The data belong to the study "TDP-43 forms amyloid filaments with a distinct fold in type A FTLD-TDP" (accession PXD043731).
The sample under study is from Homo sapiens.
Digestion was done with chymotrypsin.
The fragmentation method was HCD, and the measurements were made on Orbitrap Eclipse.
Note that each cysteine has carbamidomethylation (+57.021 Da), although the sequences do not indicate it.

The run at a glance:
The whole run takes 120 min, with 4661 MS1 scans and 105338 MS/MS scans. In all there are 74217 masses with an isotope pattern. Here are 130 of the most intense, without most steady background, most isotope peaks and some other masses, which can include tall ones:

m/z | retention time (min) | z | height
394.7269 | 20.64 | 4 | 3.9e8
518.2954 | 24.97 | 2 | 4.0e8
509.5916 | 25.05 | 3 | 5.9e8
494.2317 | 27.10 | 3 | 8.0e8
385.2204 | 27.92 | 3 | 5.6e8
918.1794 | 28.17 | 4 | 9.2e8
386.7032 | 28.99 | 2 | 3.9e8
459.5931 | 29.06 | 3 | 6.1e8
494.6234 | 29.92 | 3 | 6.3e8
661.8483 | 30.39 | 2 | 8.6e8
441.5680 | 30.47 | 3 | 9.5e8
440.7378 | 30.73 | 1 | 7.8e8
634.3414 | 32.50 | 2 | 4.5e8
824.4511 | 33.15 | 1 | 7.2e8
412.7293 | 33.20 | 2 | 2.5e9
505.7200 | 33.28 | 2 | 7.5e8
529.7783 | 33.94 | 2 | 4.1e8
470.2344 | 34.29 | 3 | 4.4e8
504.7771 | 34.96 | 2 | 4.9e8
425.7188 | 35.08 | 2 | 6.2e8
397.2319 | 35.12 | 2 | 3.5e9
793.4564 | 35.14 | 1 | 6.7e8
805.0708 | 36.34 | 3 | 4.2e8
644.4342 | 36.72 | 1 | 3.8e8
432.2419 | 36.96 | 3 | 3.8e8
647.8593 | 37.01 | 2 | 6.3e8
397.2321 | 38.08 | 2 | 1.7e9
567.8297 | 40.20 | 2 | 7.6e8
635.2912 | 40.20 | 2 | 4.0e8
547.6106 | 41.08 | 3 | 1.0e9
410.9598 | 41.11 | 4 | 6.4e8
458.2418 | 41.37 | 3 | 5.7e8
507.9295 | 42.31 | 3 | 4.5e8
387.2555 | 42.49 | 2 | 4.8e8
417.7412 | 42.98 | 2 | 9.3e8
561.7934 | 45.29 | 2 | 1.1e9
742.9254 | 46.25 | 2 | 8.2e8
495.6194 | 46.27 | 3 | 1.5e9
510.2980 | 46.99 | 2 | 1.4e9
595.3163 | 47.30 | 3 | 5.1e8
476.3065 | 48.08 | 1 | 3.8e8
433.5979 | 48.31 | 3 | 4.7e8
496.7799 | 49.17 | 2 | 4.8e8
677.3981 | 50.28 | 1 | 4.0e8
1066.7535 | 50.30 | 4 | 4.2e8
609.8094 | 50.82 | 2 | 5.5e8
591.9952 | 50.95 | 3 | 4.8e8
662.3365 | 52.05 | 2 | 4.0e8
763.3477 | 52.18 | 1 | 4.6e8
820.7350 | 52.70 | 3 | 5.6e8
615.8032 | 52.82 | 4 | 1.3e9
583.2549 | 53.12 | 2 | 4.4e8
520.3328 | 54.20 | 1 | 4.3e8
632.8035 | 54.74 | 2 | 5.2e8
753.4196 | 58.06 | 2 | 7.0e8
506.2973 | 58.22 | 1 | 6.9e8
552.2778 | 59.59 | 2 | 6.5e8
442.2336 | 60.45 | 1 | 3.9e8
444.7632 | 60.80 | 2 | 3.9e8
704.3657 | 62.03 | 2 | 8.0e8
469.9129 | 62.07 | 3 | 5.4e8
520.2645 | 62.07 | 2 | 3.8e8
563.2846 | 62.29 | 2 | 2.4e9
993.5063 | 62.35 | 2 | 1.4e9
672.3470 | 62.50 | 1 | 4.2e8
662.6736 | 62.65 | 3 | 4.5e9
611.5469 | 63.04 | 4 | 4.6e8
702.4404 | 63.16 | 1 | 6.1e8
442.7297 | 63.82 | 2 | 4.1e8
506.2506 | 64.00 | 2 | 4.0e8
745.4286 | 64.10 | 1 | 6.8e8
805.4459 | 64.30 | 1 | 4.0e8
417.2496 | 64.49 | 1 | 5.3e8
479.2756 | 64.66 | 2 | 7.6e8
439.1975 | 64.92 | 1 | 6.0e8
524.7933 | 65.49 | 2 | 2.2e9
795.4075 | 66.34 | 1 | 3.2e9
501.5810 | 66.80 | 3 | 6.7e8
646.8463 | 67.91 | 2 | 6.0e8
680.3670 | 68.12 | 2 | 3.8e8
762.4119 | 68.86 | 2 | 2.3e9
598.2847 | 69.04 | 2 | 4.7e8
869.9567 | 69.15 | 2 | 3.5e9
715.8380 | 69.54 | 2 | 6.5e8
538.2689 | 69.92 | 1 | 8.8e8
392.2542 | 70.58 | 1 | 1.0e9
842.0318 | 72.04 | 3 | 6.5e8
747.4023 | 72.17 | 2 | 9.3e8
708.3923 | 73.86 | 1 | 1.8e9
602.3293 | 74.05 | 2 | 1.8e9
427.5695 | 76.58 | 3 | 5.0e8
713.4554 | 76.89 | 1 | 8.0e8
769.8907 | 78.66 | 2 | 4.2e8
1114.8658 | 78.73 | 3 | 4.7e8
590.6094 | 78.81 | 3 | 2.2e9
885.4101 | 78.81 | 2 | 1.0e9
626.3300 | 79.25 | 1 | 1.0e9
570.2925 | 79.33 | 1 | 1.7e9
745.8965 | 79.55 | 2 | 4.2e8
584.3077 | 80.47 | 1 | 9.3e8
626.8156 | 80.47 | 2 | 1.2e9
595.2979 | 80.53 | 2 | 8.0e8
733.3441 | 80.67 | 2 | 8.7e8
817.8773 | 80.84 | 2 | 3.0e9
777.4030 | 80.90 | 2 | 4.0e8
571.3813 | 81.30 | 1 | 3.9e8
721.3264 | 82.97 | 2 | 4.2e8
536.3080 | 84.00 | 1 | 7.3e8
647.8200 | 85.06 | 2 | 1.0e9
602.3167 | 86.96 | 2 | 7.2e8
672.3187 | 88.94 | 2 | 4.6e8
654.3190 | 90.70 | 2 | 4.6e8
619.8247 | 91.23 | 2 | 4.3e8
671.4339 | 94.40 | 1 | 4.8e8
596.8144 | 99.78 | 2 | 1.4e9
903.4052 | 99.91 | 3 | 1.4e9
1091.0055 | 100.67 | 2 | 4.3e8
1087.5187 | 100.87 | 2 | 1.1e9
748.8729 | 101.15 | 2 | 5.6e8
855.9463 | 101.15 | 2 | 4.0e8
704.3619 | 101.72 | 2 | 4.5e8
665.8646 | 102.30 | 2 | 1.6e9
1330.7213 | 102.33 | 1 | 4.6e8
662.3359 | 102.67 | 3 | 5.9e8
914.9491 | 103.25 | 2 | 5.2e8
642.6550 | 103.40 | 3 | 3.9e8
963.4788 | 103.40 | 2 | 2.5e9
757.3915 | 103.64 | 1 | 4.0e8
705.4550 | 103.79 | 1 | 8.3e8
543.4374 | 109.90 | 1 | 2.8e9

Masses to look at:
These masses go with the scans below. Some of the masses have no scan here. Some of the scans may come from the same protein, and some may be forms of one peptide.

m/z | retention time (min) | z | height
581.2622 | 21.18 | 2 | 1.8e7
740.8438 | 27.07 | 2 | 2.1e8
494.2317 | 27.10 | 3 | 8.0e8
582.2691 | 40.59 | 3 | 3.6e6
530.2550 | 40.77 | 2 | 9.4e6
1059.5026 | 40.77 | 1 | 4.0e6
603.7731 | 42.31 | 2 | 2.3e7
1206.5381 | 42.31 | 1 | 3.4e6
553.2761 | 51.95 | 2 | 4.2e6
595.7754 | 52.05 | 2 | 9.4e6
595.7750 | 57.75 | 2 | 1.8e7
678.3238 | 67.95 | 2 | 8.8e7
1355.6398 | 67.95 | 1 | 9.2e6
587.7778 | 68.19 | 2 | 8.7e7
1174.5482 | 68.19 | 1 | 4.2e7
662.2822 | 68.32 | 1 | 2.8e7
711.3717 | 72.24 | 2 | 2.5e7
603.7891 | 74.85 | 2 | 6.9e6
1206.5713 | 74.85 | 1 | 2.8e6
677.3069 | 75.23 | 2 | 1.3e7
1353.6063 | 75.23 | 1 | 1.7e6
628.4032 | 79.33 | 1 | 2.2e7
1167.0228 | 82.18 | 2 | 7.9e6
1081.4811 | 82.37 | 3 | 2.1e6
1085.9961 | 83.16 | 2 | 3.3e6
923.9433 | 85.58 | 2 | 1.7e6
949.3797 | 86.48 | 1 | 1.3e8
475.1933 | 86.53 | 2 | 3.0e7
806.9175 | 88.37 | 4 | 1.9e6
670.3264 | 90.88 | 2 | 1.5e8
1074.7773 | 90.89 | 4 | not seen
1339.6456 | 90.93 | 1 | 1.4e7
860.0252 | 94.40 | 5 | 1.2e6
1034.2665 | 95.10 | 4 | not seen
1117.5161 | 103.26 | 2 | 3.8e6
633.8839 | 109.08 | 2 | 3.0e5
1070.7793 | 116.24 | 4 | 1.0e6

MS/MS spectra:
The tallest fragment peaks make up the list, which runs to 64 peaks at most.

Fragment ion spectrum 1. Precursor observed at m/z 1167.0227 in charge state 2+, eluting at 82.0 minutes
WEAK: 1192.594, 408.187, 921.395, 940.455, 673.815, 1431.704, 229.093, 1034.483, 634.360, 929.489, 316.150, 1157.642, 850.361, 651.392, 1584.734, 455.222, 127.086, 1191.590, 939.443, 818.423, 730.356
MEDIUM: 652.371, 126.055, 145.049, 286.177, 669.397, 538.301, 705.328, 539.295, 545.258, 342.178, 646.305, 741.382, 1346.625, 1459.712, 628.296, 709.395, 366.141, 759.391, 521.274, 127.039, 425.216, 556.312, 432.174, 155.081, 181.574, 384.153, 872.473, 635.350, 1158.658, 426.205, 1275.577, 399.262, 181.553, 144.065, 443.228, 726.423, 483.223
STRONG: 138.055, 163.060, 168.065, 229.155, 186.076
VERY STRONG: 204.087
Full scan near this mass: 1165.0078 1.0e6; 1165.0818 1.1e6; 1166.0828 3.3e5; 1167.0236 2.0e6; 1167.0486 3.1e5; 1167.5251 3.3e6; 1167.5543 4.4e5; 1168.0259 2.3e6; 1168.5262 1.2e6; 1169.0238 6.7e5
Rank 1: no reliable match

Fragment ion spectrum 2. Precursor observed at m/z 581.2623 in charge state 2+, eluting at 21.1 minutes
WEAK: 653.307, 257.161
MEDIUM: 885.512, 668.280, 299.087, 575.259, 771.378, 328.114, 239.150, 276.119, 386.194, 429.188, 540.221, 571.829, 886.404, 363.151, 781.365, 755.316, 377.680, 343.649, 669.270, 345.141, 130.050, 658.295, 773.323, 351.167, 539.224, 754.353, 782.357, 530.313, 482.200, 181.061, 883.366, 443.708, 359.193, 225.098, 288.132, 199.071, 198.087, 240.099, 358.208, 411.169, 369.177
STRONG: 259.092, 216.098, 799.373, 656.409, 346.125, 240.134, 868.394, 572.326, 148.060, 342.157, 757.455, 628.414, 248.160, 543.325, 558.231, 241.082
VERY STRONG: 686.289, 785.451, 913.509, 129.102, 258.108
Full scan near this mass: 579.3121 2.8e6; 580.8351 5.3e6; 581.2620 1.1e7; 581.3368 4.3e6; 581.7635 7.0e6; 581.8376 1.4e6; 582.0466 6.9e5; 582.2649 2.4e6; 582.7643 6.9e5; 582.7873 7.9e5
Rank 1: FGHSEQISQE
Estimated probability: 0.99
Competing matches: n/a
From: Transmembrane protein 106B (TMEM106B, Q9NUM4)
Explained peaks: 130.050 = y1-H2O, 148.060 = y1, 198.087 = int(SQ-H2O), 216.098 = int(SQ), 225.098 = int(HS), 258.108 = y2-H2O, 259.092 = y2-NH3, 276.119 = y2, 342.157 = b3, 343.649 = b6++, 345.141 = y3-H2O, 346.125 = y3-NH3, 363.151 = y3, 429.188 = b4, 443.708 = b8++, 482.200 = int(HSEQ), 540.221 = b5-H2O, 558.231 = b5, 658.295 = a6, 668.280 = b6-H2O, 686.289 = b6, 771.378 = a7, 781.365 = b7-H2O, 799.373 = b7, 868.394 = b8-H2O, 886.404 = b8

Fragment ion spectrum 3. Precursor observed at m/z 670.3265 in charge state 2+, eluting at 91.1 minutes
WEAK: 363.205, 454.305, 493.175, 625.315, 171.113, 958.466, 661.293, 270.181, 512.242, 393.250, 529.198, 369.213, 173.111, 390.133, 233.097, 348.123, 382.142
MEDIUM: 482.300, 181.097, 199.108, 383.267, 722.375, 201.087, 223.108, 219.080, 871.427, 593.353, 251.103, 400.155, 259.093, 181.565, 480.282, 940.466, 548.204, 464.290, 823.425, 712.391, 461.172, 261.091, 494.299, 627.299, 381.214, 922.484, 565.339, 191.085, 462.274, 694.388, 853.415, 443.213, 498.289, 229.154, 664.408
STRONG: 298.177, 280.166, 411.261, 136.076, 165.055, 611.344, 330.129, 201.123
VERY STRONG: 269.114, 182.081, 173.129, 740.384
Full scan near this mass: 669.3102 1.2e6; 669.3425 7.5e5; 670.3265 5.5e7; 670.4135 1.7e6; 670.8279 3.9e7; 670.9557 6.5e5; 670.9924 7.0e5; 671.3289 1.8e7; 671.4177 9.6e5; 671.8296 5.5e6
Rank 1: TVPTVIAEEMSY
Estimated probability: 0.99
Competing matches: n/a
From: Transmembrane protein 106B (TMEM106B, Q9NUM4)
Explained peaks: 136.076 = imm(Y), 171.113 = int(PT-CO), 173.129 = a2, 181.097 = int(PT-H2O), 182.081 = y1, 191.085 = int(MS-CO), 199.108 = int(PT), 201.087 = int(AE), 201.123 = b2, 219.080 = int(MS), 233.097 = int(EM-CO), 251.103 = y2-H2O, 259.093 = int(EE), 261.091 = int(EM), 269.114 = y2, 270.181 = a3, 280.166 = b3-H2O, 298.177 = b3, 330.129 = int(AEE), 348.123 = int(EMS), 381.214 = b4-H2O, 382.142 = y3-H2O, 390.133 = int(EEM), 400.155 = y3, 411.261 = int(PTVI), 443.213 = int(IAEE), 461.172 = int(AEEM), 480.282 = b5-H2O, 482.300 = int(PTVIA), 498.289 = b5, 529.198 = y4, 611.344 = int(PTVIAE), 664.408 = b7-H2O, 922.484 = b9-H2O

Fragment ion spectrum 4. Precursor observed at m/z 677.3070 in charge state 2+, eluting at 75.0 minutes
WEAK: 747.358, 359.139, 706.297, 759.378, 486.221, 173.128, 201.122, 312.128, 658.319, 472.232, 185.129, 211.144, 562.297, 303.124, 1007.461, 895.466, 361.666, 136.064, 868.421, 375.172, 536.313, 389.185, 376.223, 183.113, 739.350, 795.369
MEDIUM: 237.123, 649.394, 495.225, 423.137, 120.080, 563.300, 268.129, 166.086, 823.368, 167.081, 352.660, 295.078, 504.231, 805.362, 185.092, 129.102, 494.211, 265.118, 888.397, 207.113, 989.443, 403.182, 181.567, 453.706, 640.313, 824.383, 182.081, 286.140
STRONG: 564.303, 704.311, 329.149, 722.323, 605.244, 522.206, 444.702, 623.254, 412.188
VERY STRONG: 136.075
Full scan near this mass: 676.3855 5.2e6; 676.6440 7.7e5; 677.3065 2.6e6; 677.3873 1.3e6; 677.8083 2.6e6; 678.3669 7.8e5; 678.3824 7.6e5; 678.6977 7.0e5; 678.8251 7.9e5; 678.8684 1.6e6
Rank 1: M[+15.9949]M[+15.9949]QVTVTTTYF
Estimated probability: 0.99
Competing matches: n/a
From: Transmembrane protein 106B (TMEM106B, Q9NUM4)
Explained peaks: 120.080 = imm(F), 136.075 = imm(Y), 166.086 = y1, 173.128 = int(VT-CO), 183.113 = int(VT-H2O), 201.122 = int(VT), 237.123 = int(TY-CO), 265.118 = int(TY), 295.078 = b2, 329.149 = y2, 359.139 = b3-CH4SO, 375.172 = int(M[+15.9949]QV), 412.188 = y3-H2O, 423.137 = b3, 494.211 = a4, 522.206 = b4, 605.244 = b5-H2O, 623.254 = b5, 658.319 = b6-CH4SO, 704.311 = b6-H2O, 722.323 = b6, 795.369 = a7, 805.362 = b7-H2O, 823.368 = b7, 1007.461 = b9-H2O

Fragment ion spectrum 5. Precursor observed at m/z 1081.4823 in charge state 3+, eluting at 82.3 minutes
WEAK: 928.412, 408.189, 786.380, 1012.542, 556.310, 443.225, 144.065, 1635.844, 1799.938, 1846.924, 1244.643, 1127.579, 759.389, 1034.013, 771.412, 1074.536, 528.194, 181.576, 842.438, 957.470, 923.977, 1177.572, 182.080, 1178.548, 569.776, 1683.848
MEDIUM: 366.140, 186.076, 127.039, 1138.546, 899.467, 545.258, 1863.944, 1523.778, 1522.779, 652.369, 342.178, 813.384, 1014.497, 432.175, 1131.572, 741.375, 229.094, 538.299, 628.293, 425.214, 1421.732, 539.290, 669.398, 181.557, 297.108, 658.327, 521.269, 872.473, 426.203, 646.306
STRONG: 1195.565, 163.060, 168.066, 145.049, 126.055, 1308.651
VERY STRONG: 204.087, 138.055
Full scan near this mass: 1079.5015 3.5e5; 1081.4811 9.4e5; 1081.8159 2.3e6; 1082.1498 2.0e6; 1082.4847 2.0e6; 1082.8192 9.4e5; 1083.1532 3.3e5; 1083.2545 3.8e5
Rank 1: NN[+1378.4757]ITIIGPLDM[+15.9949]KQIDY
Estimated probability: 0.90
Competing matches: n/a
From: Transmembrane protein 106B (TMEM106B, Q9NUM4)
Explained peaks: 138.055 = HexNAc fragment oxonium, 144.065 = HexNAc fragment oxonium, 168.066 = HexNAc-2H2O oxonium, 182.080 = y1, 186.076 = HexNAc-H2O oxonium, 204.087 = HexNAc oxonium, 229.094 = b2, 297.108 = y2, 342.178 = b3, 366.140 = HexHexNAc oxonium, 425.214 = b4-H2O, 426.203 = b4-NH3, 443.225 = b4, 528.194 = Hex2HexNAc oxonium, 538.299 = b5-H2O, 539.290 = b5-NH3, 556.310 = b5, 569.776 = y9++, 652.369 = b6-NH3, 669.398 = b6, 813.384 = y6, 928.412 = y7, 1034.013 = Y1++, 1131.572 = y10-CH4SO, 1138.546 = y9, 1177.572 = y10-H2O, 1178.548 = y10-NH3, 1195.565 = y10, 1308.651 = y11, 1421.732 = y12, 1522.779 = y13, 1523.778 = y13 M+1, 1863.944 = Y0

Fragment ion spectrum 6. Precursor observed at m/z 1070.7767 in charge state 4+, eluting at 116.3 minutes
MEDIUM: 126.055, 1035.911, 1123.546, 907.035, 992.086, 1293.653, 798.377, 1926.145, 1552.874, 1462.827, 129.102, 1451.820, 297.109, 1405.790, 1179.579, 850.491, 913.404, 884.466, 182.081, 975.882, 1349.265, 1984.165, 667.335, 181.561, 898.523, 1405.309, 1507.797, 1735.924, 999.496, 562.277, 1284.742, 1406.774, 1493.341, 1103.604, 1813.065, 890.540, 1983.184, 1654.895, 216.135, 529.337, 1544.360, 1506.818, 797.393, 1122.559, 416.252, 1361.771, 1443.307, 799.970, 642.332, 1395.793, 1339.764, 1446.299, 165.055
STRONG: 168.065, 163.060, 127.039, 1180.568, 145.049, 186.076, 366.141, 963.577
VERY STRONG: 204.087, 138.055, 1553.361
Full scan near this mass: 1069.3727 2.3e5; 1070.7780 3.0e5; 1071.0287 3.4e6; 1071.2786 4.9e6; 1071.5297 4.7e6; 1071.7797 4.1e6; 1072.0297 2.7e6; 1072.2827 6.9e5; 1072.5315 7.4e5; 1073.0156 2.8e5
Rank 1: unknown

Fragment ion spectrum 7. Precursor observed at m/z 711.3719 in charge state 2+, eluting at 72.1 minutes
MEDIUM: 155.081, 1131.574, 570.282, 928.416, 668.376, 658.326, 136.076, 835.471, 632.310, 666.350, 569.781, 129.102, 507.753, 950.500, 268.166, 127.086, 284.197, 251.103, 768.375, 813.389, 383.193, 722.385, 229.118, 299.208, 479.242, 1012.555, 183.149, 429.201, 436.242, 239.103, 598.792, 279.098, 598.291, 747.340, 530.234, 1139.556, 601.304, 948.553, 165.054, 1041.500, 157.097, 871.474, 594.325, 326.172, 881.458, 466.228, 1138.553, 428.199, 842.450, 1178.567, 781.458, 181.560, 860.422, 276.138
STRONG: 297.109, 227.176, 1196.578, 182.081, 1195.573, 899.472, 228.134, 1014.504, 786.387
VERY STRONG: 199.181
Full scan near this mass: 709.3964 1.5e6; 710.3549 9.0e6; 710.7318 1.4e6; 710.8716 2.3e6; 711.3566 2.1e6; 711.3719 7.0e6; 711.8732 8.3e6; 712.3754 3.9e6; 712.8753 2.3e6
Rank 1: IIGPLDM[+15.9949]KQIDY
Estimated probability: 0.99
Competing matches: n/a
From: Transmembrane protein 106B (TMEM106B, Q9NUM4)
Explained peaks: 136.076 = imm(Y), 182.081 = y1, 199.181 = a2, 227.176 = b2, 268.166 = int(IGP), 279.098 = y2-H2O, 284.197 = b3, 297.109 = y2, 326.172 = int(PLD), 383.193 = int(GPLD), 569.781 = y9++, 570.282 = y9++ M+1, 598.291 = y10++, 598.792 = y10++ M+1, 601.304 = int(PLDM[+15.9949]K), 666.350 = y5, 813.389 = y6, 928.416 = y7, 948.553 = b9-CH4SO, 1012.555 = b9, 1041.500 = y8, 1131.574 = y10-CH4SO, 1138.553 = y9, 1139.556 = y9 M+1, 1195.573 = y10, 1196.578 = y10 M+1

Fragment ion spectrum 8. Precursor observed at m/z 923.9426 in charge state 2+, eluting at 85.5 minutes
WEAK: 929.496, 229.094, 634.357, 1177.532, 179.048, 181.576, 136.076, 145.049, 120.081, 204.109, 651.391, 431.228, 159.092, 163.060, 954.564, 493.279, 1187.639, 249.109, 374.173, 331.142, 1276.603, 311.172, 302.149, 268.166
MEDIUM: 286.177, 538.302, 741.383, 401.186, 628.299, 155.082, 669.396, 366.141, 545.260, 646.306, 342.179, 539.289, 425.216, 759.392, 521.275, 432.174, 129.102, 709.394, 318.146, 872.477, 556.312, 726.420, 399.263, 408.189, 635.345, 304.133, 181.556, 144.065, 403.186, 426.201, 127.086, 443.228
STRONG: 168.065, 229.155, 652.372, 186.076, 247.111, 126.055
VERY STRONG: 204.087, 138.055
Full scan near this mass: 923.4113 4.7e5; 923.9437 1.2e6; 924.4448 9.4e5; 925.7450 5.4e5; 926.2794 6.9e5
Rank 1: unidentified

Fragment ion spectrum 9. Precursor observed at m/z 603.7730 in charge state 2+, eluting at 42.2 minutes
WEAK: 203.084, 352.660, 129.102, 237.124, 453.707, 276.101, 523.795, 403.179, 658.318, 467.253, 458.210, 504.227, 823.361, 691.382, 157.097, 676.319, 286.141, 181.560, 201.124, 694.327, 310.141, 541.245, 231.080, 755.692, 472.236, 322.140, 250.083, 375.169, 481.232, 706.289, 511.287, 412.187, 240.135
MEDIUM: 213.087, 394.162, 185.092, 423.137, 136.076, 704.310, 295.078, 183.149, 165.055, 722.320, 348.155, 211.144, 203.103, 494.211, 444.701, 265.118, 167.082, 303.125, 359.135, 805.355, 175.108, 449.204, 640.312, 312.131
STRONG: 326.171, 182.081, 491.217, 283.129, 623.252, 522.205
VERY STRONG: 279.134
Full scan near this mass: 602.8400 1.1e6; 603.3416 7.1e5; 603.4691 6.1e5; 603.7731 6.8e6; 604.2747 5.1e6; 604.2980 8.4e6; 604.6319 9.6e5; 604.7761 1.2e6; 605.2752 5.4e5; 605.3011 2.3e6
Against scan 4, this peptide measures about 147.07 Da lighter. Shared peaks include scan 4's b2, b3, b4, b5, b6 and b7. Shifted by that mass: that scan's y2 to 182.081 (y1 here).
Rank 1: M[+15.9949]M[+15.9949]QVTVTTTY
Estimated probability: 0.99
Competing matches: n/a
From: Transmembrane protein 106B (TMEM106B, Q9NUM4)
Explained peaks: 136.076 = imm(Y), 182.081 = y1, 231.080 = b2-CH4SO, 265.118 = y2-H2O, 283.129 = y2, 295.078 = b2, 375.169 = int(M[+15.9949]QV), 423.137 = b3, 458.210 = b4-CH4SO, 494.211 = a4, 522.205 = b4, 623.252 = b5, 694.327 = a6, 704.310 = b6-H2O, 722.320 = b6, 805.355 = b7-H2O, 823.361 = b7

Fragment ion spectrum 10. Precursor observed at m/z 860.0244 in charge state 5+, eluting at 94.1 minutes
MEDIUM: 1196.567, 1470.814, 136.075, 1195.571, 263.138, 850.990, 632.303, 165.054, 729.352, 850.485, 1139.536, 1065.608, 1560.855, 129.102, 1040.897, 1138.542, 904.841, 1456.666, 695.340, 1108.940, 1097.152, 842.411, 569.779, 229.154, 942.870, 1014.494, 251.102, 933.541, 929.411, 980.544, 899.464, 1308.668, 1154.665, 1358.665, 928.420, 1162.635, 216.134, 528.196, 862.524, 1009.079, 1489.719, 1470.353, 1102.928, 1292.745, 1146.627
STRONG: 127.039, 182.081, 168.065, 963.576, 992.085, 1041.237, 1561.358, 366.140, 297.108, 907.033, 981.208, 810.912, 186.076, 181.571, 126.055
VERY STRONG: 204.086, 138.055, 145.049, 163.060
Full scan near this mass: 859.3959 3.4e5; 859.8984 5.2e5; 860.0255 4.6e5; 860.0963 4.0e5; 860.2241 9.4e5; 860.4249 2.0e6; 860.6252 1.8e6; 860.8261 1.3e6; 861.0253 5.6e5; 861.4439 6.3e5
Rank 1: SKTVIGKARLNN[+1378.4757]ITIIGPLDM[+15.9949]KQIDY
Estimated probability: 0.90
Competing matches: n/a
From: Transmembrane protein 106B (TMEM106B, Q9NUM4)
Explained peaks: 136.075 = imm(Y), 138.055 = HexNAc fragment oxonium, 168.065 = HexNAc-2H2O oxonium, 182.081 = y1, 186.076 = HexNAc-H2O oxonium, 204.086 = HexNAc oxonium, 216.134 = b2, 297.108 = y2, 366.140 = HexHexNAc oxonium, 528.196 = Hex2HexNAc oxonium, 569.779 = y9++, 928.420 = y7, 1040.897 = Y1+++, 1041.237 = Y1+++ M+1, 1138.542 = y9, 1139.536 = y9 M+1, 1162.635 = Y3+++, 1195.571 = y10, 1196.567 = y10 M+1, 1308.668 = y11, 1560.855 = Y1++, 1561.358 = Y1++ M+1

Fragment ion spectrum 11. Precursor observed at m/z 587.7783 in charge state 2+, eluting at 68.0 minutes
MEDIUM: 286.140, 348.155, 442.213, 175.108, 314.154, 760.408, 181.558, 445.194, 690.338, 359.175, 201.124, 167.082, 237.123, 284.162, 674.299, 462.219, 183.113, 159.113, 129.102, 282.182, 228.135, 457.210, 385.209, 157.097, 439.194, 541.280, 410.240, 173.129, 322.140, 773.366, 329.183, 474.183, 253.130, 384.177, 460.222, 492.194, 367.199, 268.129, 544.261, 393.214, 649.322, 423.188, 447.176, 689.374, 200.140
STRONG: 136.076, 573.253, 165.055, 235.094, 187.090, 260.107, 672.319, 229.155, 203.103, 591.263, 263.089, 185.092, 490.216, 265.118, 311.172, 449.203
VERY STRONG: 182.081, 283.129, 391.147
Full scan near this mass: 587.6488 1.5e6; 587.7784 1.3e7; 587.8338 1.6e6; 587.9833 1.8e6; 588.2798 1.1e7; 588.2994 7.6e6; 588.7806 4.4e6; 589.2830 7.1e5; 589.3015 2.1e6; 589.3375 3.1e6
Compared with scan 9, this peptide measures about 31.99 Da lighter. Shared peaks include that scan's y1 and y2. Shifted by that mass: scan 9's b2 to 263.089, b3 to 391.147, b4 to 490.216, b5 to 591.263, b6 to 690.338.
Rank 1: MMQVTVTTTY
Estimated probability: 0.99
Competing matches: n/a
From: Transmembrane protein 106B (TMEM106B, Q9NUM4)
Explained peaks: 136.076 = imm(Y), 173.129 = int(VT-CO), 175.108 = int(TT-CO), 182.081 = y1, 183.113 = int(VT-H2O), 185.092 = int(TT-H2O), 200.140 = int(QV-CO), 201.124 = int(VT), 203.103 = int(TT), 228.135 = int(QV), 235.094 = a2, 260.107 = int(MQ), 263.089 = b2, 265.118 = y2-H2O, 283.129 = y2, 311.172 = int(QVT-H2O), 329.183 = int(QVT), 359.175 = int(MQV), 384.177 = y3, 391.147 = b3, 460.222 = int(MQVT), 462.219 = a4, 490.216 = b4, 573.253 = b5-H2O, 591.263 = b5, 672.319 = b6-H2O, 690.338 = b6, 773.366 = b7-H2O

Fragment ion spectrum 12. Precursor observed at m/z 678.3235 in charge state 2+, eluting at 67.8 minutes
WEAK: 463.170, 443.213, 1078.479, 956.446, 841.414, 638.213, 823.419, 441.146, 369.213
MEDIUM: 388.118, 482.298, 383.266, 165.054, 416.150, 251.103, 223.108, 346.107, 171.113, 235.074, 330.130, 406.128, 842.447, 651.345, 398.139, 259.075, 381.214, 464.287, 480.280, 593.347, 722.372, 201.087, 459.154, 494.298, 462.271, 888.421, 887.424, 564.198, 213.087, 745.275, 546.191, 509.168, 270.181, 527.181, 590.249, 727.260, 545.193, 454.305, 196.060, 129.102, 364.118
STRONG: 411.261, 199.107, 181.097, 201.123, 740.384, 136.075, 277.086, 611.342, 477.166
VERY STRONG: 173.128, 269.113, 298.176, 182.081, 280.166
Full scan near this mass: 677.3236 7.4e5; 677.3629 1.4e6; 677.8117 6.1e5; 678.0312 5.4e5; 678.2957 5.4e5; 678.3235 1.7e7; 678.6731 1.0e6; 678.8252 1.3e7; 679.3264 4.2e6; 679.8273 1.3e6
Relative to scan 3, this peptide measures about 15.99 Da heavier. Shared peaks include scan 3's b2, b3, y1 and y2. Moved by the same mass: that scan's y3 to 416.150, y4 to 545.193.
Rank 1: TVPTVIAEEM[+15.9949]SY
Estimated probability: 0.99
Competing matches: n/a
From: Transmembrane protein 106B (TMEM106B, Q9NUM4)
Explained peaks: 136.075 = imm(Y), 171.113 = int(PT-CO), 173.128 = a2, 181.097 = int(PT-H2O), 182.081 = y1, 199.107 = int(PT), 201.087 = int(AE), 201.123 = b2, 235.074 = int(M[+15.9949]S), 251.103 = y2-H2O, 259.075 = int(EM[+15.9949]-H2O), 269.113 = y2, 270.181 = a3, 277.086 = int(EM[+15.9949]), 280.166 = b3-H2O, 298.176 = b3, 330.130 = int(AEE), 346.107 = int(EM[+15.9949]S-H2O), 364.118 = int(EM[+15.9949]S), 381.214 = b4-H2O, 388.118 = int(EEM[+15.9949]-H2O), 398.139 = y3-H2O, 406.128 = int(EEM[+15.9949]), 411.261 = int(PTVI), 416.150 = y3, 443.213 = int(IAEE), 477.166 = int(AEEM[+15.9949]), 480.280 = b5-H2O, 482.298 = int(PTVIA), 527.181 = y4-H2O, 545.193 = y4, 611.342 = int(PTVIAE), 727.260 = y6-H2O, 745.275 = y6

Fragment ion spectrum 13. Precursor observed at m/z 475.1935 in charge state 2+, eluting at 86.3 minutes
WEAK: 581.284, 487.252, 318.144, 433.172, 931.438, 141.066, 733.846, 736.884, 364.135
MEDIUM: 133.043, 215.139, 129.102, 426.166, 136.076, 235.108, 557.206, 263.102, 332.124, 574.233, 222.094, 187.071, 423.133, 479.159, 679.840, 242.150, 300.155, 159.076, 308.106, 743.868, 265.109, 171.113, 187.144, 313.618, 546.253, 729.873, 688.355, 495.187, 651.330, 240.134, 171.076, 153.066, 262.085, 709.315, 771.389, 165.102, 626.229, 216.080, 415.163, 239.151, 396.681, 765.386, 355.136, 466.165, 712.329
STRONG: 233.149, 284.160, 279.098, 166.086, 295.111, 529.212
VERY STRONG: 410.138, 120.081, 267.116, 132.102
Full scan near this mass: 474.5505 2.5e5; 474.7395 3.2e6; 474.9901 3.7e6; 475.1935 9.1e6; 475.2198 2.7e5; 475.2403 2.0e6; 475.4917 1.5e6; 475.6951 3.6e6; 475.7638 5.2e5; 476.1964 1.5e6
Rank 1: MYDFCTL
Estimated probability: 0.85
Competing matches: n/a
From: Transmembrane protein 106B (TMEM106B, Q9NUM4)
Explained peaks: 120.081 = imm(F), 132.102 = y1, 133.043 = imm(C(cam)), 136.076 = imm(Y), 215.139 = y2-H2O, 233.149 = y2, 235.108 = int(DF-CO), 262.085 = int(CT), 263.102 = int(DF), 267.116 = a2, 279.098 = int(YD), 295.111 = b2, 308.106 = int(FC), 410.138 = b3, 423.133 = int(DFC), 426.166 = int(YDF), 529.212 = a4, 557.206 = b4

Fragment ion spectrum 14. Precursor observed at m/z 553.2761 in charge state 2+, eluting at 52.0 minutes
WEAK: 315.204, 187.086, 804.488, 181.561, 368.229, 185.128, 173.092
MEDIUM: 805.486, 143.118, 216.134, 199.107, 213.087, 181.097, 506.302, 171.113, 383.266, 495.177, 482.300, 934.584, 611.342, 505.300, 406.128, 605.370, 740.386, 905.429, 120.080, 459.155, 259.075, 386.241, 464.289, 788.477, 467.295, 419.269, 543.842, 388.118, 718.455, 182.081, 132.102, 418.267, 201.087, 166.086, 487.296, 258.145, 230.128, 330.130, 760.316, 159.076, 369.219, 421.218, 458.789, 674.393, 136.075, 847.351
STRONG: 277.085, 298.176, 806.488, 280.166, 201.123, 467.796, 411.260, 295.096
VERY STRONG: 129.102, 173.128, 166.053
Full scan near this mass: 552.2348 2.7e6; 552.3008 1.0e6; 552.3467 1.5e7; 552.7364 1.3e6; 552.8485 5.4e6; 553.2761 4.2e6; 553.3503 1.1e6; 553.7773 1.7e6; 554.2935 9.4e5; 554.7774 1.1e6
Against scan 12, the neutral mass is about 250.09 Da lighter. The peaks in common include that scan's b2 and b3. Moved by the same mass: that scan's y3 to 166.053 (y1 here), y4 to 295.096 (y2 here), y6 to 495.177 (y4 here).
Rank 1: TVPTVIAEEM[+15.9949]
Estimated probability: 0.99
Competing matches: n/a
From: Transmembrane protein 106B (TMEM106B, Q9NUM4)
Explained peaks: 166.053 = y1, 173.128 = a2, 201.123 = b2, 277.085 = y2-H2O, 280.166 = b3-H2O, 295.096 = y2, 298.176 = b3, 330.130 = int(AEE), 406.128 = y3-H2O, 411.260 = int(PTVI), 482.300 = int(PTVIA), 495.177 = y4, 611.342 = int(PTVIAE), 905.429 = y8

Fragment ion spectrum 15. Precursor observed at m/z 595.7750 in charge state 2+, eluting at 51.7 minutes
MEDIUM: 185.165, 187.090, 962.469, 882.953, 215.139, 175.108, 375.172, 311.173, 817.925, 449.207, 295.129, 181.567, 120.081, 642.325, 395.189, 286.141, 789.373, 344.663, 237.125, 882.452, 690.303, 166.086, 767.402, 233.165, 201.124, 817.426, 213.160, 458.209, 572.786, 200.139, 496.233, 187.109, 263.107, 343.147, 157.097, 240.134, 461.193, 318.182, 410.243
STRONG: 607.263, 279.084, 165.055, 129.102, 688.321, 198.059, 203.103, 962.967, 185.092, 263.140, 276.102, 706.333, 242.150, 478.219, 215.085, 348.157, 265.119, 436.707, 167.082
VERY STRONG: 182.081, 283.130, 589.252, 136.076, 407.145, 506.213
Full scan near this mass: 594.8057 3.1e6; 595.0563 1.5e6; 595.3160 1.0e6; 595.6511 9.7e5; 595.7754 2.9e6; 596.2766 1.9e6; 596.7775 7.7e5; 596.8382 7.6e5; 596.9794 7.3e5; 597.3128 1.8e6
Relative to scan 9, this peptide measures about 16.00 Da lighter. The peaks in common include that scan's y1 and y2. Shifted by that mass: scan 9's b2 to 279.084, b3 to 407.145, b4 to 506.213, b5 to 607.263, b6 to 706.333.
Rank 1: M[+15.9949]MQVTVTTTY
Estimated probability: 0.70
Competing matches: MM[+15.9949]QVTVTTTY (prob. 0.30)
From: Transmembrane protein 106B (TMEM106B, Q9NUM4)
Explained peaks, assuming the first: 136.076 = imm(Y), 175.108 = int(TT-CO), 182.081 = y1, 185.092 = int(TT-H2O), 201.124 = int(VT), 203.103 = int(TT), 215.085 = b2-CH4SO, 265.119 = y2-H2O, 279.084 = b2, 283.130 = y2, 343.147 = b3-CH4SO, 407.145 = b3, 478.219 = a4, 506.213 = b4, 589.252 = b5-H2O, 607.263 = b5, 688.321 = b6-H2O, 706.333 = b6, 789.373 = b7-H2O

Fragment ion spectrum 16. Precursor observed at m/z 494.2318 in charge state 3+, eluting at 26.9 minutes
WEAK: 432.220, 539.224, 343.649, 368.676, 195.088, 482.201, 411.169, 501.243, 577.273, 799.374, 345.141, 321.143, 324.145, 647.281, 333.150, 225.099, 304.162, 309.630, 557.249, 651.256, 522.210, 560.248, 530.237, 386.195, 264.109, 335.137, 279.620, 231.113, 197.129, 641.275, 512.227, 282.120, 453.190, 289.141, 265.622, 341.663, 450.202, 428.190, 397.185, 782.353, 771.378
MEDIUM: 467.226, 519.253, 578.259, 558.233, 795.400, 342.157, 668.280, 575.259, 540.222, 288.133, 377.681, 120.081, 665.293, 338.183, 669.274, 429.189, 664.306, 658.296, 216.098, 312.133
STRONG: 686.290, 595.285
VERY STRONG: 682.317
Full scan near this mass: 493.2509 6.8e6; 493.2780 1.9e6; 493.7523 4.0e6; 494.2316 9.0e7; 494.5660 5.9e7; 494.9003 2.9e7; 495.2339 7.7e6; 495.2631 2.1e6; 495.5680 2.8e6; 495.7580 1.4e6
Relative to scan 2, this peptide measures about 319.16 Da heavier. Recurring here: that scan's b3, b4, b5, b6, b6++ and b7. Shifted by that mass: that scan's y1 to 467.226 (y3 here), y2 to 595.285 (y4 here), y3 to 682.317 (y5 here).
Rank 1: FGHSEQISQERY
Estimated probability: 0.99
Competing matches: n/a
From: Transmembrane protein 106B (TMEM106B, Q9NUM4)
Explained peaks: 120.081 = imm(F), 195.088 = int(GH), 216.098 = int(SQ), 225.099 = int(HS), 264.109 = int(GHS-H2O), 279.620 = b5++, 282.120 = int(GHS), 289.141 = y4-H2O++, 324.145 = b3-H2O, 333.150 = y5-NH3++, 335.137 = b6-NH3++, 338.183 = y2, 341.663 = y5++, 342.157 = b3, 343.649 = b6++, 345.141 = int(SEQ), 429.189 = b4, 450.202 = y3-NH3, 467.226 = y3, 482.201 = int(HSEQ), 501.243 = int(SQER), 530.237 = a5, 540.222 = b5-H2O, 558.233 = b5, 577.273 = y4-H2O, 578.259 = y4-NH3, 595.285 = y4, 658.296 = a6, 664.306 = y5-H2O, 665.293 = y5-NH3, 668.280 = b6-H2O, 682.317 = y5, 686.290 = b6, 771.378 = a7, 782.353 = b7-NH3, 795.400 = y6, 799.374 = b7

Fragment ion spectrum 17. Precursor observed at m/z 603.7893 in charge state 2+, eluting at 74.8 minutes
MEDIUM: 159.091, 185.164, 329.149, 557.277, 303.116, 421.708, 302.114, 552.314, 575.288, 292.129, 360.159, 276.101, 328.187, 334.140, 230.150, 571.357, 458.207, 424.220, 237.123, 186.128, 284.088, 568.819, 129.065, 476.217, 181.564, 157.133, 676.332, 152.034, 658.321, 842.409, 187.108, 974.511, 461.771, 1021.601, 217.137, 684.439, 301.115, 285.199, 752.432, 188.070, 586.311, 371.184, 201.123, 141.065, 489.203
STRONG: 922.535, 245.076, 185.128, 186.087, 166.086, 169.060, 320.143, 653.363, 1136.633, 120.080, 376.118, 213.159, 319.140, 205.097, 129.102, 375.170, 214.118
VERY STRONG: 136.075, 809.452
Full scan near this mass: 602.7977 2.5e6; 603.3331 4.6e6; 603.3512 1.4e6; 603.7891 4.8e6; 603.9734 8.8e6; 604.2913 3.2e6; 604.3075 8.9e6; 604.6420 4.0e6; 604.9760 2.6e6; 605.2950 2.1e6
Relative to scan 4, this peptide measures about 147.04 Da lighter. Recurring here: that scan's y1 and y2. Shifted by that mass: that scan's b3 to 276.101 (b2 here), b4 to 375.170 (b3 here), b5 to 476.217 (b4 here), b6 to 575.288 (b5 here), b7 to 676.332 (b6 here).
Rank 1: M[+15.9949]QVTVTTTYF
Estimated probability: 0.99
Competing matches: n/a
From: Transmembrane protein 106B (TMEM106B, Q9NUM4)
Explained peaks: 120.080 = imm(F), 136.075 = imm(Y), 166.086 = y1, 276.101 = b2, 329.149 = y2, 375.170 = b3, 458.207 = b4-H2O, 476.217 = b4, 557.277 = b5-H2O, 575.288 = b5, 658.321 = b6-H2O, 676.332 = b6

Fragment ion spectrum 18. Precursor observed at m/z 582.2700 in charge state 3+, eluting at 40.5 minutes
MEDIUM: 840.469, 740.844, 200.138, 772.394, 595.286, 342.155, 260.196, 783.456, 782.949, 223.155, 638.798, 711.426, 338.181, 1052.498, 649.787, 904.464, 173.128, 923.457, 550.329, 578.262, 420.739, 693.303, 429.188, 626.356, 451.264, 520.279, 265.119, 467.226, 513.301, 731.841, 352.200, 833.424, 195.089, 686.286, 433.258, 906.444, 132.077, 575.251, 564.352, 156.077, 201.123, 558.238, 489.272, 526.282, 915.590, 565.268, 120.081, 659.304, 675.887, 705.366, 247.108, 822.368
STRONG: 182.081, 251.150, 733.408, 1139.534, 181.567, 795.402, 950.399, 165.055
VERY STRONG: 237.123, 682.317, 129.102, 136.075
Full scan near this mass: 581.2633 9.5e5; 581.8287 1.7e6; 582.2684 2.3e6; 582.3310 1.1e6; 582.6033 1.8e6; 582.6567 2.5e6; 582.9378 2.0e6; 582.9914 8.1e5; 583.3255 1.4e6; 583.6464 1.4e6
Against scan 16, this peptide measures about 264.11 Da heavier. The peaks in common include that scan's y2, y3, y4, y5 and y6. Shifted by that mass: scan 16's b4 to 693.303 (b6 here), b6 to 950.399 (b8 here).
Rank 1: TYFGHSEQISQERY
Estimated probability: 0.99
Competing matches: n/a
From: Transmembrane protein 106B (TMEM106B, Q9NUM4)
Explained peaks: 120.081 = imm(F), 136.075 = imm(Y), 173.128 = int(IS-CO), 182.081 = y1, 195.089 = int(GH), 201.123 = int(IS), 237.123 = a2, 247.108 = b2-H2O, 265.119 = b2, 338.181 = y2, 342.155 = int(FGH), 429.188 = int(FGHS), 467.226 = y3, 578.262 = y4-NH3, 595.286 = y4, 638.798 = y10++, 682.317 = y5, 693.303 = b6, 731.841 = y12-H2O++, 740.844 = y12++, 795.402 = y6, 822.368 = y13++, 906.444 = y7-NH3, 923.457 = y7, 950.399 = b8, 1052.498 = y8, 1139.534 = y9

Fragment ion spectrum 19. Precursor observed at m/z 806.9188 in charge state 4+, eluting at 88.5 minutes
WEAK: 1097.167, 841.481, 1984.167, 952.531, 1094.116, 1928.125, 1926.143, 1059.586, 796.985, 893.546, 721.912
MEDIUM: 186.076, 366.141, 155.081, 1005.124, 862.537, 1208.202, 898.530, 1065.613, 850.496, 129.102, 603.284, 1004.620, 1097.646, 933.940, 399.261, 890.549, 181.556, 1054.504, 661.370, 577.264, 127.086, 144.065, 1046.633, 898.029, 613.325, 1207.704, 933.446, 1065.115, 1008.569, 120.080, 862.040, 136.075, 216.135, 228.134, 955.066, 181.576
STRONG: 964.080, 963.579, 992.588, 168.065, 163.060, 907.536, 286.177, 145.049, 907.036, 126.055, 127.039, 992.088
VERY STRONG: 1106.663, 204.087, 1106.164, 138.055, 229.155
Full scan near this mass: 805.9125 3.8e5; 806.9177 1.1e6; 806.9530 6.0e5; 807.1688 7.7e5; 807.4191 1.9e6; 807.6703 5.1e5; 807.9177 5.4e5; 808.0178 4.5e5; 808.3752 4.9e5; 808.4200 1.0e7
Rank 1: SKTVIGKARLNN[+1216.4229]ITIIGPL
Estimated probability: 0.90
Competing matches: n/a
From: Transmembrane protein 106B (TMEM106B, Q9NUM4)
Explained peaks: 138.055 = HexNAc fragment oxonium, 144.065 = HexNAc fragment oxonium, 168.065 = HexNAc-2H2O oxonium, 186.076 = HexNAc-H2O oxonium, 204.087 = HexNAc oxonium, 216.135 = b2, 229.155 = y2, 286.177 = y3, 366.141 = HexHexNAc oxonium, 399.261 = y4, 862.040 = b16++, 890.549 = b17++, 1004.620 = Y0++, 1005.124 = Y0++ M+1, 1106.164 = Y1++, 1106.663 = Y1++ M+1, 1207.704 = Y2++, 1208.202 = Y2++ M+1

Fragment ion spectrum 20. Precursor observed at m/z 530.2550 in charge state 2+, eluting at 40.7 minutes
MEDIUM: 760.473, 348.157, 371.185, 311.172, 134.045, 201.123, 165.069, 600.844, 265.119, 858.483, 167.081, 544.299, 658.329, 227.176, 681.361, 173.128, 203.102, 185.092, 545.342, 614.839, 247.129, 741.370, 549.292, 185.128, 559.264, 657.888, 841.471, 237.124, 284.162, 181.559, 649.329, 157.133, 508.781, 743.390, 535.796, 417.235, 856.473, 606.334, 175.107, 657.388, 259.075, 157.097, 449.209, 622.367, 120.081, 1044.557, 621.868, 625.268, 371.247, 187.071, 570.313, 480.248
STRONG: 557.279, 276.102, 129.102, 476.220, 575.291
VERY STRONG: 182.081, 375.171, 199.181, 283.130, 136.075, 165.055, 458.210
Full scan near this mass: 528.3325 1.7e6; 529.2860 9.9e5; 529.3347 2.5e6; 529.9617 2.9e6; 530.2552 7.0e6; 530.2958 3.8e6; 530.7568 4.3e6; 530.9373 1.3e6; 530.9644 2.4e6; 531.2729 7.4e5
Relative to scan 9, this peptide measures about 147.04 Da lighter. Recurring here: scan 9's y1 and y2. Moved by the same mass: that scan's b3 to 276.102 (b2 here), b4 to 375.171 (b3 here), b5 to 476.220 (b4 here), b6 to 575.291 (b5 here).
Rank 1: M[+15.9949]QVTVTTTY
Estimated probability: 0.99
Competing matches: n/a
From: Transmembrane protein 106B (TMEM106B, Q9NUM4)
Explained peaks: 136.075 = imm(Y), 173.128 = int(VT-CO), 175.107 = int(TT-CO), 182.081 = y1, 185.092 = int(TT-H2O), 201.123 = int(VT), 203.102 = int(TT), 259.075 = b2-NH3, 265.119 = y2-H2O, 276.102 = b2, 283.130 = y2, 311.172 = b3-CH4SO, 375.171 = b3, 458.210 = b4-H2O, 476.220 = b4, 557.279 = b5-H2O, 575.291 = b5, 658.329 = b6-H2O

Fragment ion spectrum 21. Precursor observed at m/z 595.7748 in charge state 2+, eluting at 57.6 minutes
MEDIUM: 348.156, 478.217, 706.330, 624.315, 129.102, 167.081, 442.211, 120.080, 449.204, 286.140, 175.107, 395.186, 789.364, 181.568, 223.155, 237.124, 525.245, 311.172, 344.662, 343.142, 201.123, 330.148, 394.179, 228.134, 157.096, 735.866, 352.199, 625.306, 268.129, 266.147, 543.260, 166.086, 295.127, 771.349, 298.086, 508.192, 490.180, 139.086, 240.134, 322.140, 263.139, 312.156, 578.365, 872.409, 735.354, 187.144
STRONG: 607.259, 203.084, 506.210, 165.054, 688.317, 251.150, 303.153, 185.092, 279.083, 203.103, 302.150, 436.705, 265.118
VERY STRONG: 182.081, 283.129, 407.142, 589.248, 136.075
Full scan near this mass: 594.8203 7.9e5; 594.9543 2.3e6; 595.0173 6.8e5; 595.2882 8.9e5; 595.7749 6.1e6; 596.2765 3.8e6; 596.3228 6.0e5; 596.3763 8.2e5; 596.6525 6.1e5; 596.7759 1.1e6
Against scan 9, this peptide measures about 16.00 Da lighter. Shared peaks include scan 9's y1 and y2. Moved by the same mass: that scan's b2 to 279.083, b3 to 407.142, b4 to 506.210, b5 to 607.259, b6 to 706.330.
Rank 1: M[+15.9949]MQVTVTTTY
Estimated probability: 0.70
Competing matches: MM[+15.9949]QVTVTTTY (prob. 0.25)
From: Transmembrane protein 106B (TMEM106B, Q9NUM4)
Explained peaks, assuming the first: 136.075 = imm(Y), 175.107 = int(TT-CO), 182.081 = y1, 185.092 = int(TT-H2O), 201.123 = int(VT), 203.103 = int(TT), 228.134 = int(QV), 265.118 = y2-H2O, 279.083 = b2, 283.129 = y2, 343.142 = b3-CH4SO, 407.142 = b3, 442.211 = b4-CH4SO, 478.217 = a4, 506.210 = b4, 543.260 = b5-CH4SO, 589.248 = b5-H2O, 607.259 = b5, 688.317 = b6-H2O, 706.330 = b6, 789.364 = b7-H2O

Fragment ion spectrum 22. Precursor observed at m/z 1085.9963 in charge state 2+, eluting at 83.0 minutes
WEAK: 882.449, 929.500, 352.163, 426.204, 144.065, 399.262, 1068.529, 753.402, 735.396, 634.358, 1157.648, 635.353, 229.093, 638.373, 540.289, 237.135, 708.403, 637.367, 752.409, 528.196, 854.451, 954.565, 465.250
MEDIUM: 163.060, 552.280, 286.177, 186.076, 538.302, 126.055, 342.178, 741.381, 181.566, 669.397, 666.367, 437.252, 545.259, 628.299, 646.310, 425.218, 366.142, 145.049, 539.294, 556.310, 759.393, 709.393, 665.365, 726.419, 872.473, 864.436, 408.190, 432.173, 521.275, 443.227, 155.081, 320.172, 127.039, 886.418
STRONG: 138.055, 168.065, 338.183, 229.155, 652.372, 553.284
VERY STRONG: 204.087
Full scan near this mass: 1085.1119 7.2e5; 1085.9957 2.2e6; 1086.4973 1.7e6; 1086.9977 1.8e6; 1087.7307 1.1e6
Rank 1: NN[+1216.4229]ITIIGPL
Estimated probability: 0.90
Competing matches: n/a
From: Transmembrane protein 106B (TMEM106B, Q9NUM4)
Explained peaks: 138.055 = HexNAc fragment oxonium, 144.065 = HexNAc fragment oxonium, 155.081 = int(GP), 168.065 = HexNAc-2H2O oxonium, 186.076 = HexNAc-H2O oxonium, 204.087 = HexNAc oxonium, 229.093 = b2, 229.155 = y2, 286.177 = y3, 342.178 = b3, 366.142 = HexHexNAc oxonium, 399.262 = y4, 425.218 = b4-H2O, 426.204 = b4-NH3, 443.227 = b4, 528.196 = Hex2HexNAc oxonium, 538.302 = b5-H2O, 556.310 = b5, 652.372 = b6-NH3, 669.397 = b6, 708.403 = b7-H2O, 709.393 = b7-NH3, 726.419 = b7, 954.565 = Y0, 1157.648 = Y1

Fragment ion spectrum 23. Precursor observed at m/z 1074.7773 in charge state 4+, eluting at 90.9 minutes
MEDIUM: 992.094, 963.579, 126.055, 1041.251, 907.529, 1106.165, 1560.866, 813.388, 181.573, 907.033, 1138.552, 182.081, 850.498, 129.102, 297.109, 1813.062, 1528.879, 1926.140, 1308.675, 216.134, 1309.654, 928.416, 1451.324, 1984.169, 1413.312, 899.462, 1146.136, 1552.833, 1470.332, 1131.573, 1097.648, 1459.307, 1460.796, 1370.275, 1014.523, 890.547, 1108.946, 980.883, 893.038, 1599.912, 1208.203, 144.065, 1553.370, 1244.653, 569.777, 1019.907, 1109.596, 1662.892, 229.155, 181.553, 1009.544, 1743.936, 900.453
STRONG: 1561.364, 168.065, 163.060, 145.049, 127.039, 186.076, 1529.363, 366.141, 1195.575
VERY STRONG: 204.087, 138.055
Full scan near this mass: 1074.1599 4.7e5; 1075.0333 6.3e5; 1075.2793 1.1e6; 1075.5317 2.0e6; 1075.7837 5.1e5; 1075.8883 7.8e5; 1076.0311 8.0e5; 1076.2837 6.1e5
Rank 1: SKTVIGKARLNN[+1378.4757]ITIIGPLDM[+15.9949]KQIDY
Estimated probability: 0.90
Competing matches: n/a
From: Transmembrane protein 106B (TMEM106B, Q9NUM4)
Explained peaks: 138.055 = HexNAc fragment oxonium, 144.065 = HexNAc fragment oxonium, 168.065 = HexNAc-2H2O oxonium, 182.081 = y1, 186.076 = HexNAc-H2O oxonium, 204.087 = HexNAc oxonium, 216.134 = b2, 297.109 = y2, 366.141 = HexHexNAc oxonium, 569.777 = y9++, 813.388 = y6, 890.547 = b17++, 928.416 = y7, 1131.573 = y10-CH4SO, 1138.552 = y9, 1195.575 = y10, 1244.653 = y11-CH4SO, 1308.675 = y11, 1459.307 = Y0++, 1560.866 = Y1++, 1561.364 = Y1++ M+1

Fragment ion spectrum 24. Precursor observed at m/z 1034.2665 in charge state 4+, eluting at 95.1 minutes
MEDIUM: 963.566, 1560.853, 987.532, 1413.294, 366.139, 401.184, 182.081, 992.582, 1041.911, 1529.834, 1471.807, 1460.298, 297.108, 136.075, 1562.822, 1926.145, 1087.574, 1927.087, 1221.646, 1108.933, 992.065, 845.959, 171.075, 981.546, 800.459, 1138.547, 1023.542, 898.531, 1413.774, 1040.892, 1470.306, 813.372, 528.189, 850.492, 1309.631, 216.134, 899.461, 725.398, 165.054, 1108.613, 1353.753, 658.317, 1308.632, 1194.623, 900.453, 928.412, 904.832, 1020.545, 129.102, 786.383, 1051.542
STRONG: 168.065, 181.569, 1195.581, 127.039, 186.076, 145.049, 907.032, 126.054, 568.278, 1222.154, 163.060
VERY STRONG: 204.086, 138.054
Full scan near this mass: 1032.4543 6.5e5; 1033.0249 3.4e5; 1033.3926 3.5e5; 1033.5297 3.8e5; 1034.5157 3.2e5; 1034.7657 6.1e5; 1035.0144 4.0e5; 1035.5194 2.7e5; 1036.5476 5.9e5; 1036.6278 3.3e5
Rank 1: SKTVIGKARLNN[+1216.4229]ITIIGPLDM[+15.9949]KQIDY
Estimated probability: 0.90
Competing matches: n/a
From: Transmembrane protein 106B (TMEM106B, Q9NUM4)
Explained peaks: 136.075 = imm(Y), 138.054 = HexNAc fragment oxonium, 168.065 = HexNAc-2H2O oxonium, 182.081 = y1, 186.076 = HexNAc-H2O oxonium, 204.086 = HexNAc oxonium, 216.134 = b2, 297.108 = y2, 366.139 = HexHexNAc oxonium, 528.189 = Hex2HexNAc oxonium, 813.372 = y6, 928.412 = y7, 1040.892 = Y1+++, 1108.613 = Y2+++, 1138.547 = y9, 1195.581 = y10, 1308.632 = y11, 1309.631 = y11 M+1, 1560.853 = Y1++

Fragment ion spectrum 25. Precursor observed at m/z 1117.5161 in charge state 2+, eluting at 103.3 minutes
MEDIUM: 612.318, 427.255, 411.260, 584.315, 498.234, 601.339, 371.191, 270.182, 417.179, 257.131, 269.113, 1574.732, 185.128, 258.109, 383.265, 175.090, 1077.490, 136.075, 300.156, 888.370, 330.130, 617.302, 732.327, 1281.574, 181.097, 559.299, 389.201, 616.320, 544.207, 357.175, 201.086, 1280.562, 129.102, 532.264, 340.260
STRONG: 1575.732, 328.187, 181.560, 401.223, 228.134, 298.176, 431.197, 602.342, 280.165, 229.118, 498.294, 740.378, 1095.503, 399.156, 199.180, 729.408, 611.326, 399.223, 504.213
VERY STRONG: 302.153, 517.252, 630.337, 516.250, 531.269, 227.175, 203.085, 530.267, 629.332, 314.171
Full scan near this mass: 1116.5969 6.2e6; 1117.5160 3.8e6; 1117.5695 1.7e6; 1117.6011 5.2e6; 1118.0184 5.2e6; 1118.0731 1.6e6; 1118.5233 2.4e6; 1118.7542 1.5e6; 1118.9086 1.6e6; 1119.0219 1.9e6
Rank 1: DMKQ[+0.9840]IDYTVPTVIAEEMSY
Estimated probability: 0.65
Competing matches: n/a
From: Transmembrane protein 106B (TMEM106B, Q9NUM4), if the peptide is right
Explained peaks: 136.075 = imm(Y), 269.113 = y2, 504.213 = b4, 617.302 = b5, 732.327 = b6, 1077.490 = b9-H2O, 1095.503 = b9

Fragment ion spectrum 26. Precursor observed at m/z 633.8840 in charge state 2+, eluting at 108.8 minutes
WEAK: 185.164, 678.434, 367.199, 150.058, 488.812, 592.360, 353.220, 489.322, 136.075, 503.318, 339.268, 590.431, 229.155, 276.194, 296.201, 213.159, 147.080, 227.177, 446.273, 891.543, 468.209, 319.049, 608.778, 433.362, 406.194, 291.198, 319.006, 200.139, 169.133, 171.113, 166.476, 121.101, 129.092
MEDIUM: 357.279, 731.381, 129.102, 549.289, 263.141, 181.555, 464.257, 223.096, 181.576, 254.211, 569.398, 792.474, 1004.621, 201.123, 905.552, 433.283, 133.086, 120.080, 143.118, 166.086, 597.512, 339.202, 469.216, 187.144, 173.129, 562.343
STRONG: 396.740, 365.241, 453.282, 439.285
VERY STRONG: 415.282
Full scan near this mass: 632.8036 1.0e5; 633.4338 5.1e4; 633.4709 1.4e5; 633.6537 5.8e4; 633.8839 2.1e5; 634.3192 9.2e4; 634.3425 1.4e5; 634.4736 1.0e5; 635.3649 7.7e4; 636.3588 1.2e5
Rank 1: ISIKVHNIVLM
Estimated probability: 0.99
Competing matches: n/a
From: Transmembrane protein 106B (TMEM106B, Q9NUM4)
Explained peaks: 150.058 = y1, 173.129 = a2, 201.123 = b2, 263.141 = y2, 296.201 = b3-H2O, 396.740 = b7++, 453.282 = b8++, 464.257 = int(VHNI), 678.434 = b6, 792.474 = b7, 905.552 = b8, 1004.621 = b9

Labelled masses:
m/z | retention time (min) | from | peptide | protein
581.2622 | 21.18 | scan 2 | FGHSEQISQE | TMEM106B
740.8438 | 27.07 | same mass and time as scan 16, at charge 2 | FGHSEQISQERY | TMEM106B
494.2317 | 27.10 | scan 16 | FGHSEQISQERY | TMEM106B
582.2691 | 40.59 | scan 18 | TYFGHSEQISQERY | TMEM106B
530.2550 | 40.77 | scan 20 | M[+15.9949]QVTVTTTY | TMEM106B
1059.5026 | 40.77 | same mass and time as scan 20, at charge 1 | M[+15.9949]QVTVTTTY | TMEM106B
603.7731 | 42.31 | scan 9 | M[+15.9949]M[+15.9949]QVTVTTTY | TMEM106B
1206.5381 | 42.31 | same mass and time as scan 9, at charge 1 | M[+15.9949]M[+15.9949]QVTVTTTY | TMEM106B
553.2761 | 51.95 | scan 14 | TVPTVIAEEM[+15.9949] | TMEM106B
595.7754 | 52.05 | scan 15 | M[+15.9949]MQVTVTTTY (site uncertain) | TMEM106B
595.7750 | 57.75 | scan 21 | M[+15.9949]MQVTVTTTY (site uncertain) | TMEM106B
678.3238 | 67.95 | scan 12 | TVPTVIAEEM[+15.9949]SY | TMEM106B
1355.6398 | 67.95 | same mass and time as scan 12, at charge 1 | TVPTVIAEEM[+15.9949]SY | TMEM106B
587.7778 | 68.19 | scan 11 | MMQVTVTTTY | TMEM106B
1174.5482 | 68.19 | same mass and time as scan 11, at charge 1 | MMQVTVTTTY | TMEM106B
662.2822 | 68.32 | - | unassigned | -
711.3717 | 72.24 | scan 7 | IIGPLDM[+15.9949]KQIDY | TMEM106B
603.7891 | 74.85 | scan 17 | M[+15.9949]QVTVTTTYF | TMEM106B
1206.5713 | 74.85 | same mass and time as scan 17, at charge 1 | M[+15.9949]QVTVTTTYF | TMEM106B
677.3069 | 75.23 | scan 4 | M[+15.9949]M[+15.9949]QVTVTTTYF | TMEM106B
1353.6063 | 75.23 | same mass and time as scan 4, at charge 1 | M[+15.9949]M[+15.9949]QVTVTTTYF | TMEM106B
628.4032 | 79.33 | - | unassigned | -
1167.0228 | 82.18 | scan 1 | unassigned | -
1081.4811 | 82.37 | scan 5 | NN[+1378.4757]ITIIGPLDM[+15.9949]KQIDY | TMEM106B
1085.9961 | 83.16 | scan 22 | NN[+1216.4229]ITIIGPL | TMEM106B
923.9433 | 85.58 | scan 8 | unassigned | -
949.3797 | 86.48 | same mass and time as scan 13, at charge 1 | MYDFCTL | TMEM106B
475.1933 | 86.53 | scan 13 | MYDFCTL | TMEM106B
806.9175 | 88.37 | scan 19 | SKTVIGKARLNN[+1216.4229]ITIIGPL | TMEM106B
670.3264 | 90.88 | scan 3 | TVPTVIAEEMSY | TMEM106B
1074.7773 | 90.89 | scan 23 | SKTVIGKARLNN[+1378.4757]ITIIGPLDM[+15.9949]KQIDY | TMEM106B
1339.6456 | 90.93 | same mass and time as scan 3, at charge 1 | TVPTVIAEEMSY | TMEM106B
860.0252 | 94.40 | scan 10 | SKTVIGKARLNN[+1378.4757]ITIIGPLDM[+15.9949]KQIDY | TMEM106B
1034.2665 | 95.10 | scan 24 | SKTVIGKARLNN[+1216.4229]ITIIGPLDM[+15.9949]KQIDY | TMEM106B
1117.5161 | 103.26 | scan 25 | DMKQ[+0.9840]IDYTVPTVIAEEMSY (uncertain) | TMEM106B, if the peptide is right
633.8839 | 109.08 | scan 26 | ISIKVHNIVLM | TMEM106B
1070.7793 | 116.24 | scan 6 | unassigned | -

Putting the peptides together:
- Scans 2, 3, 4, 5, 7, 9, 10, 11, 12, 13, 14, 15, 16, 17, 18, 19, 20, 21, 22, 23, 24 and 26: 16 peptides of Transmembrane protein 106B (TMEM106B, Q9NUM4). These scans cover residues 172-248 of its 274 residues. Scan 25 may belong here too.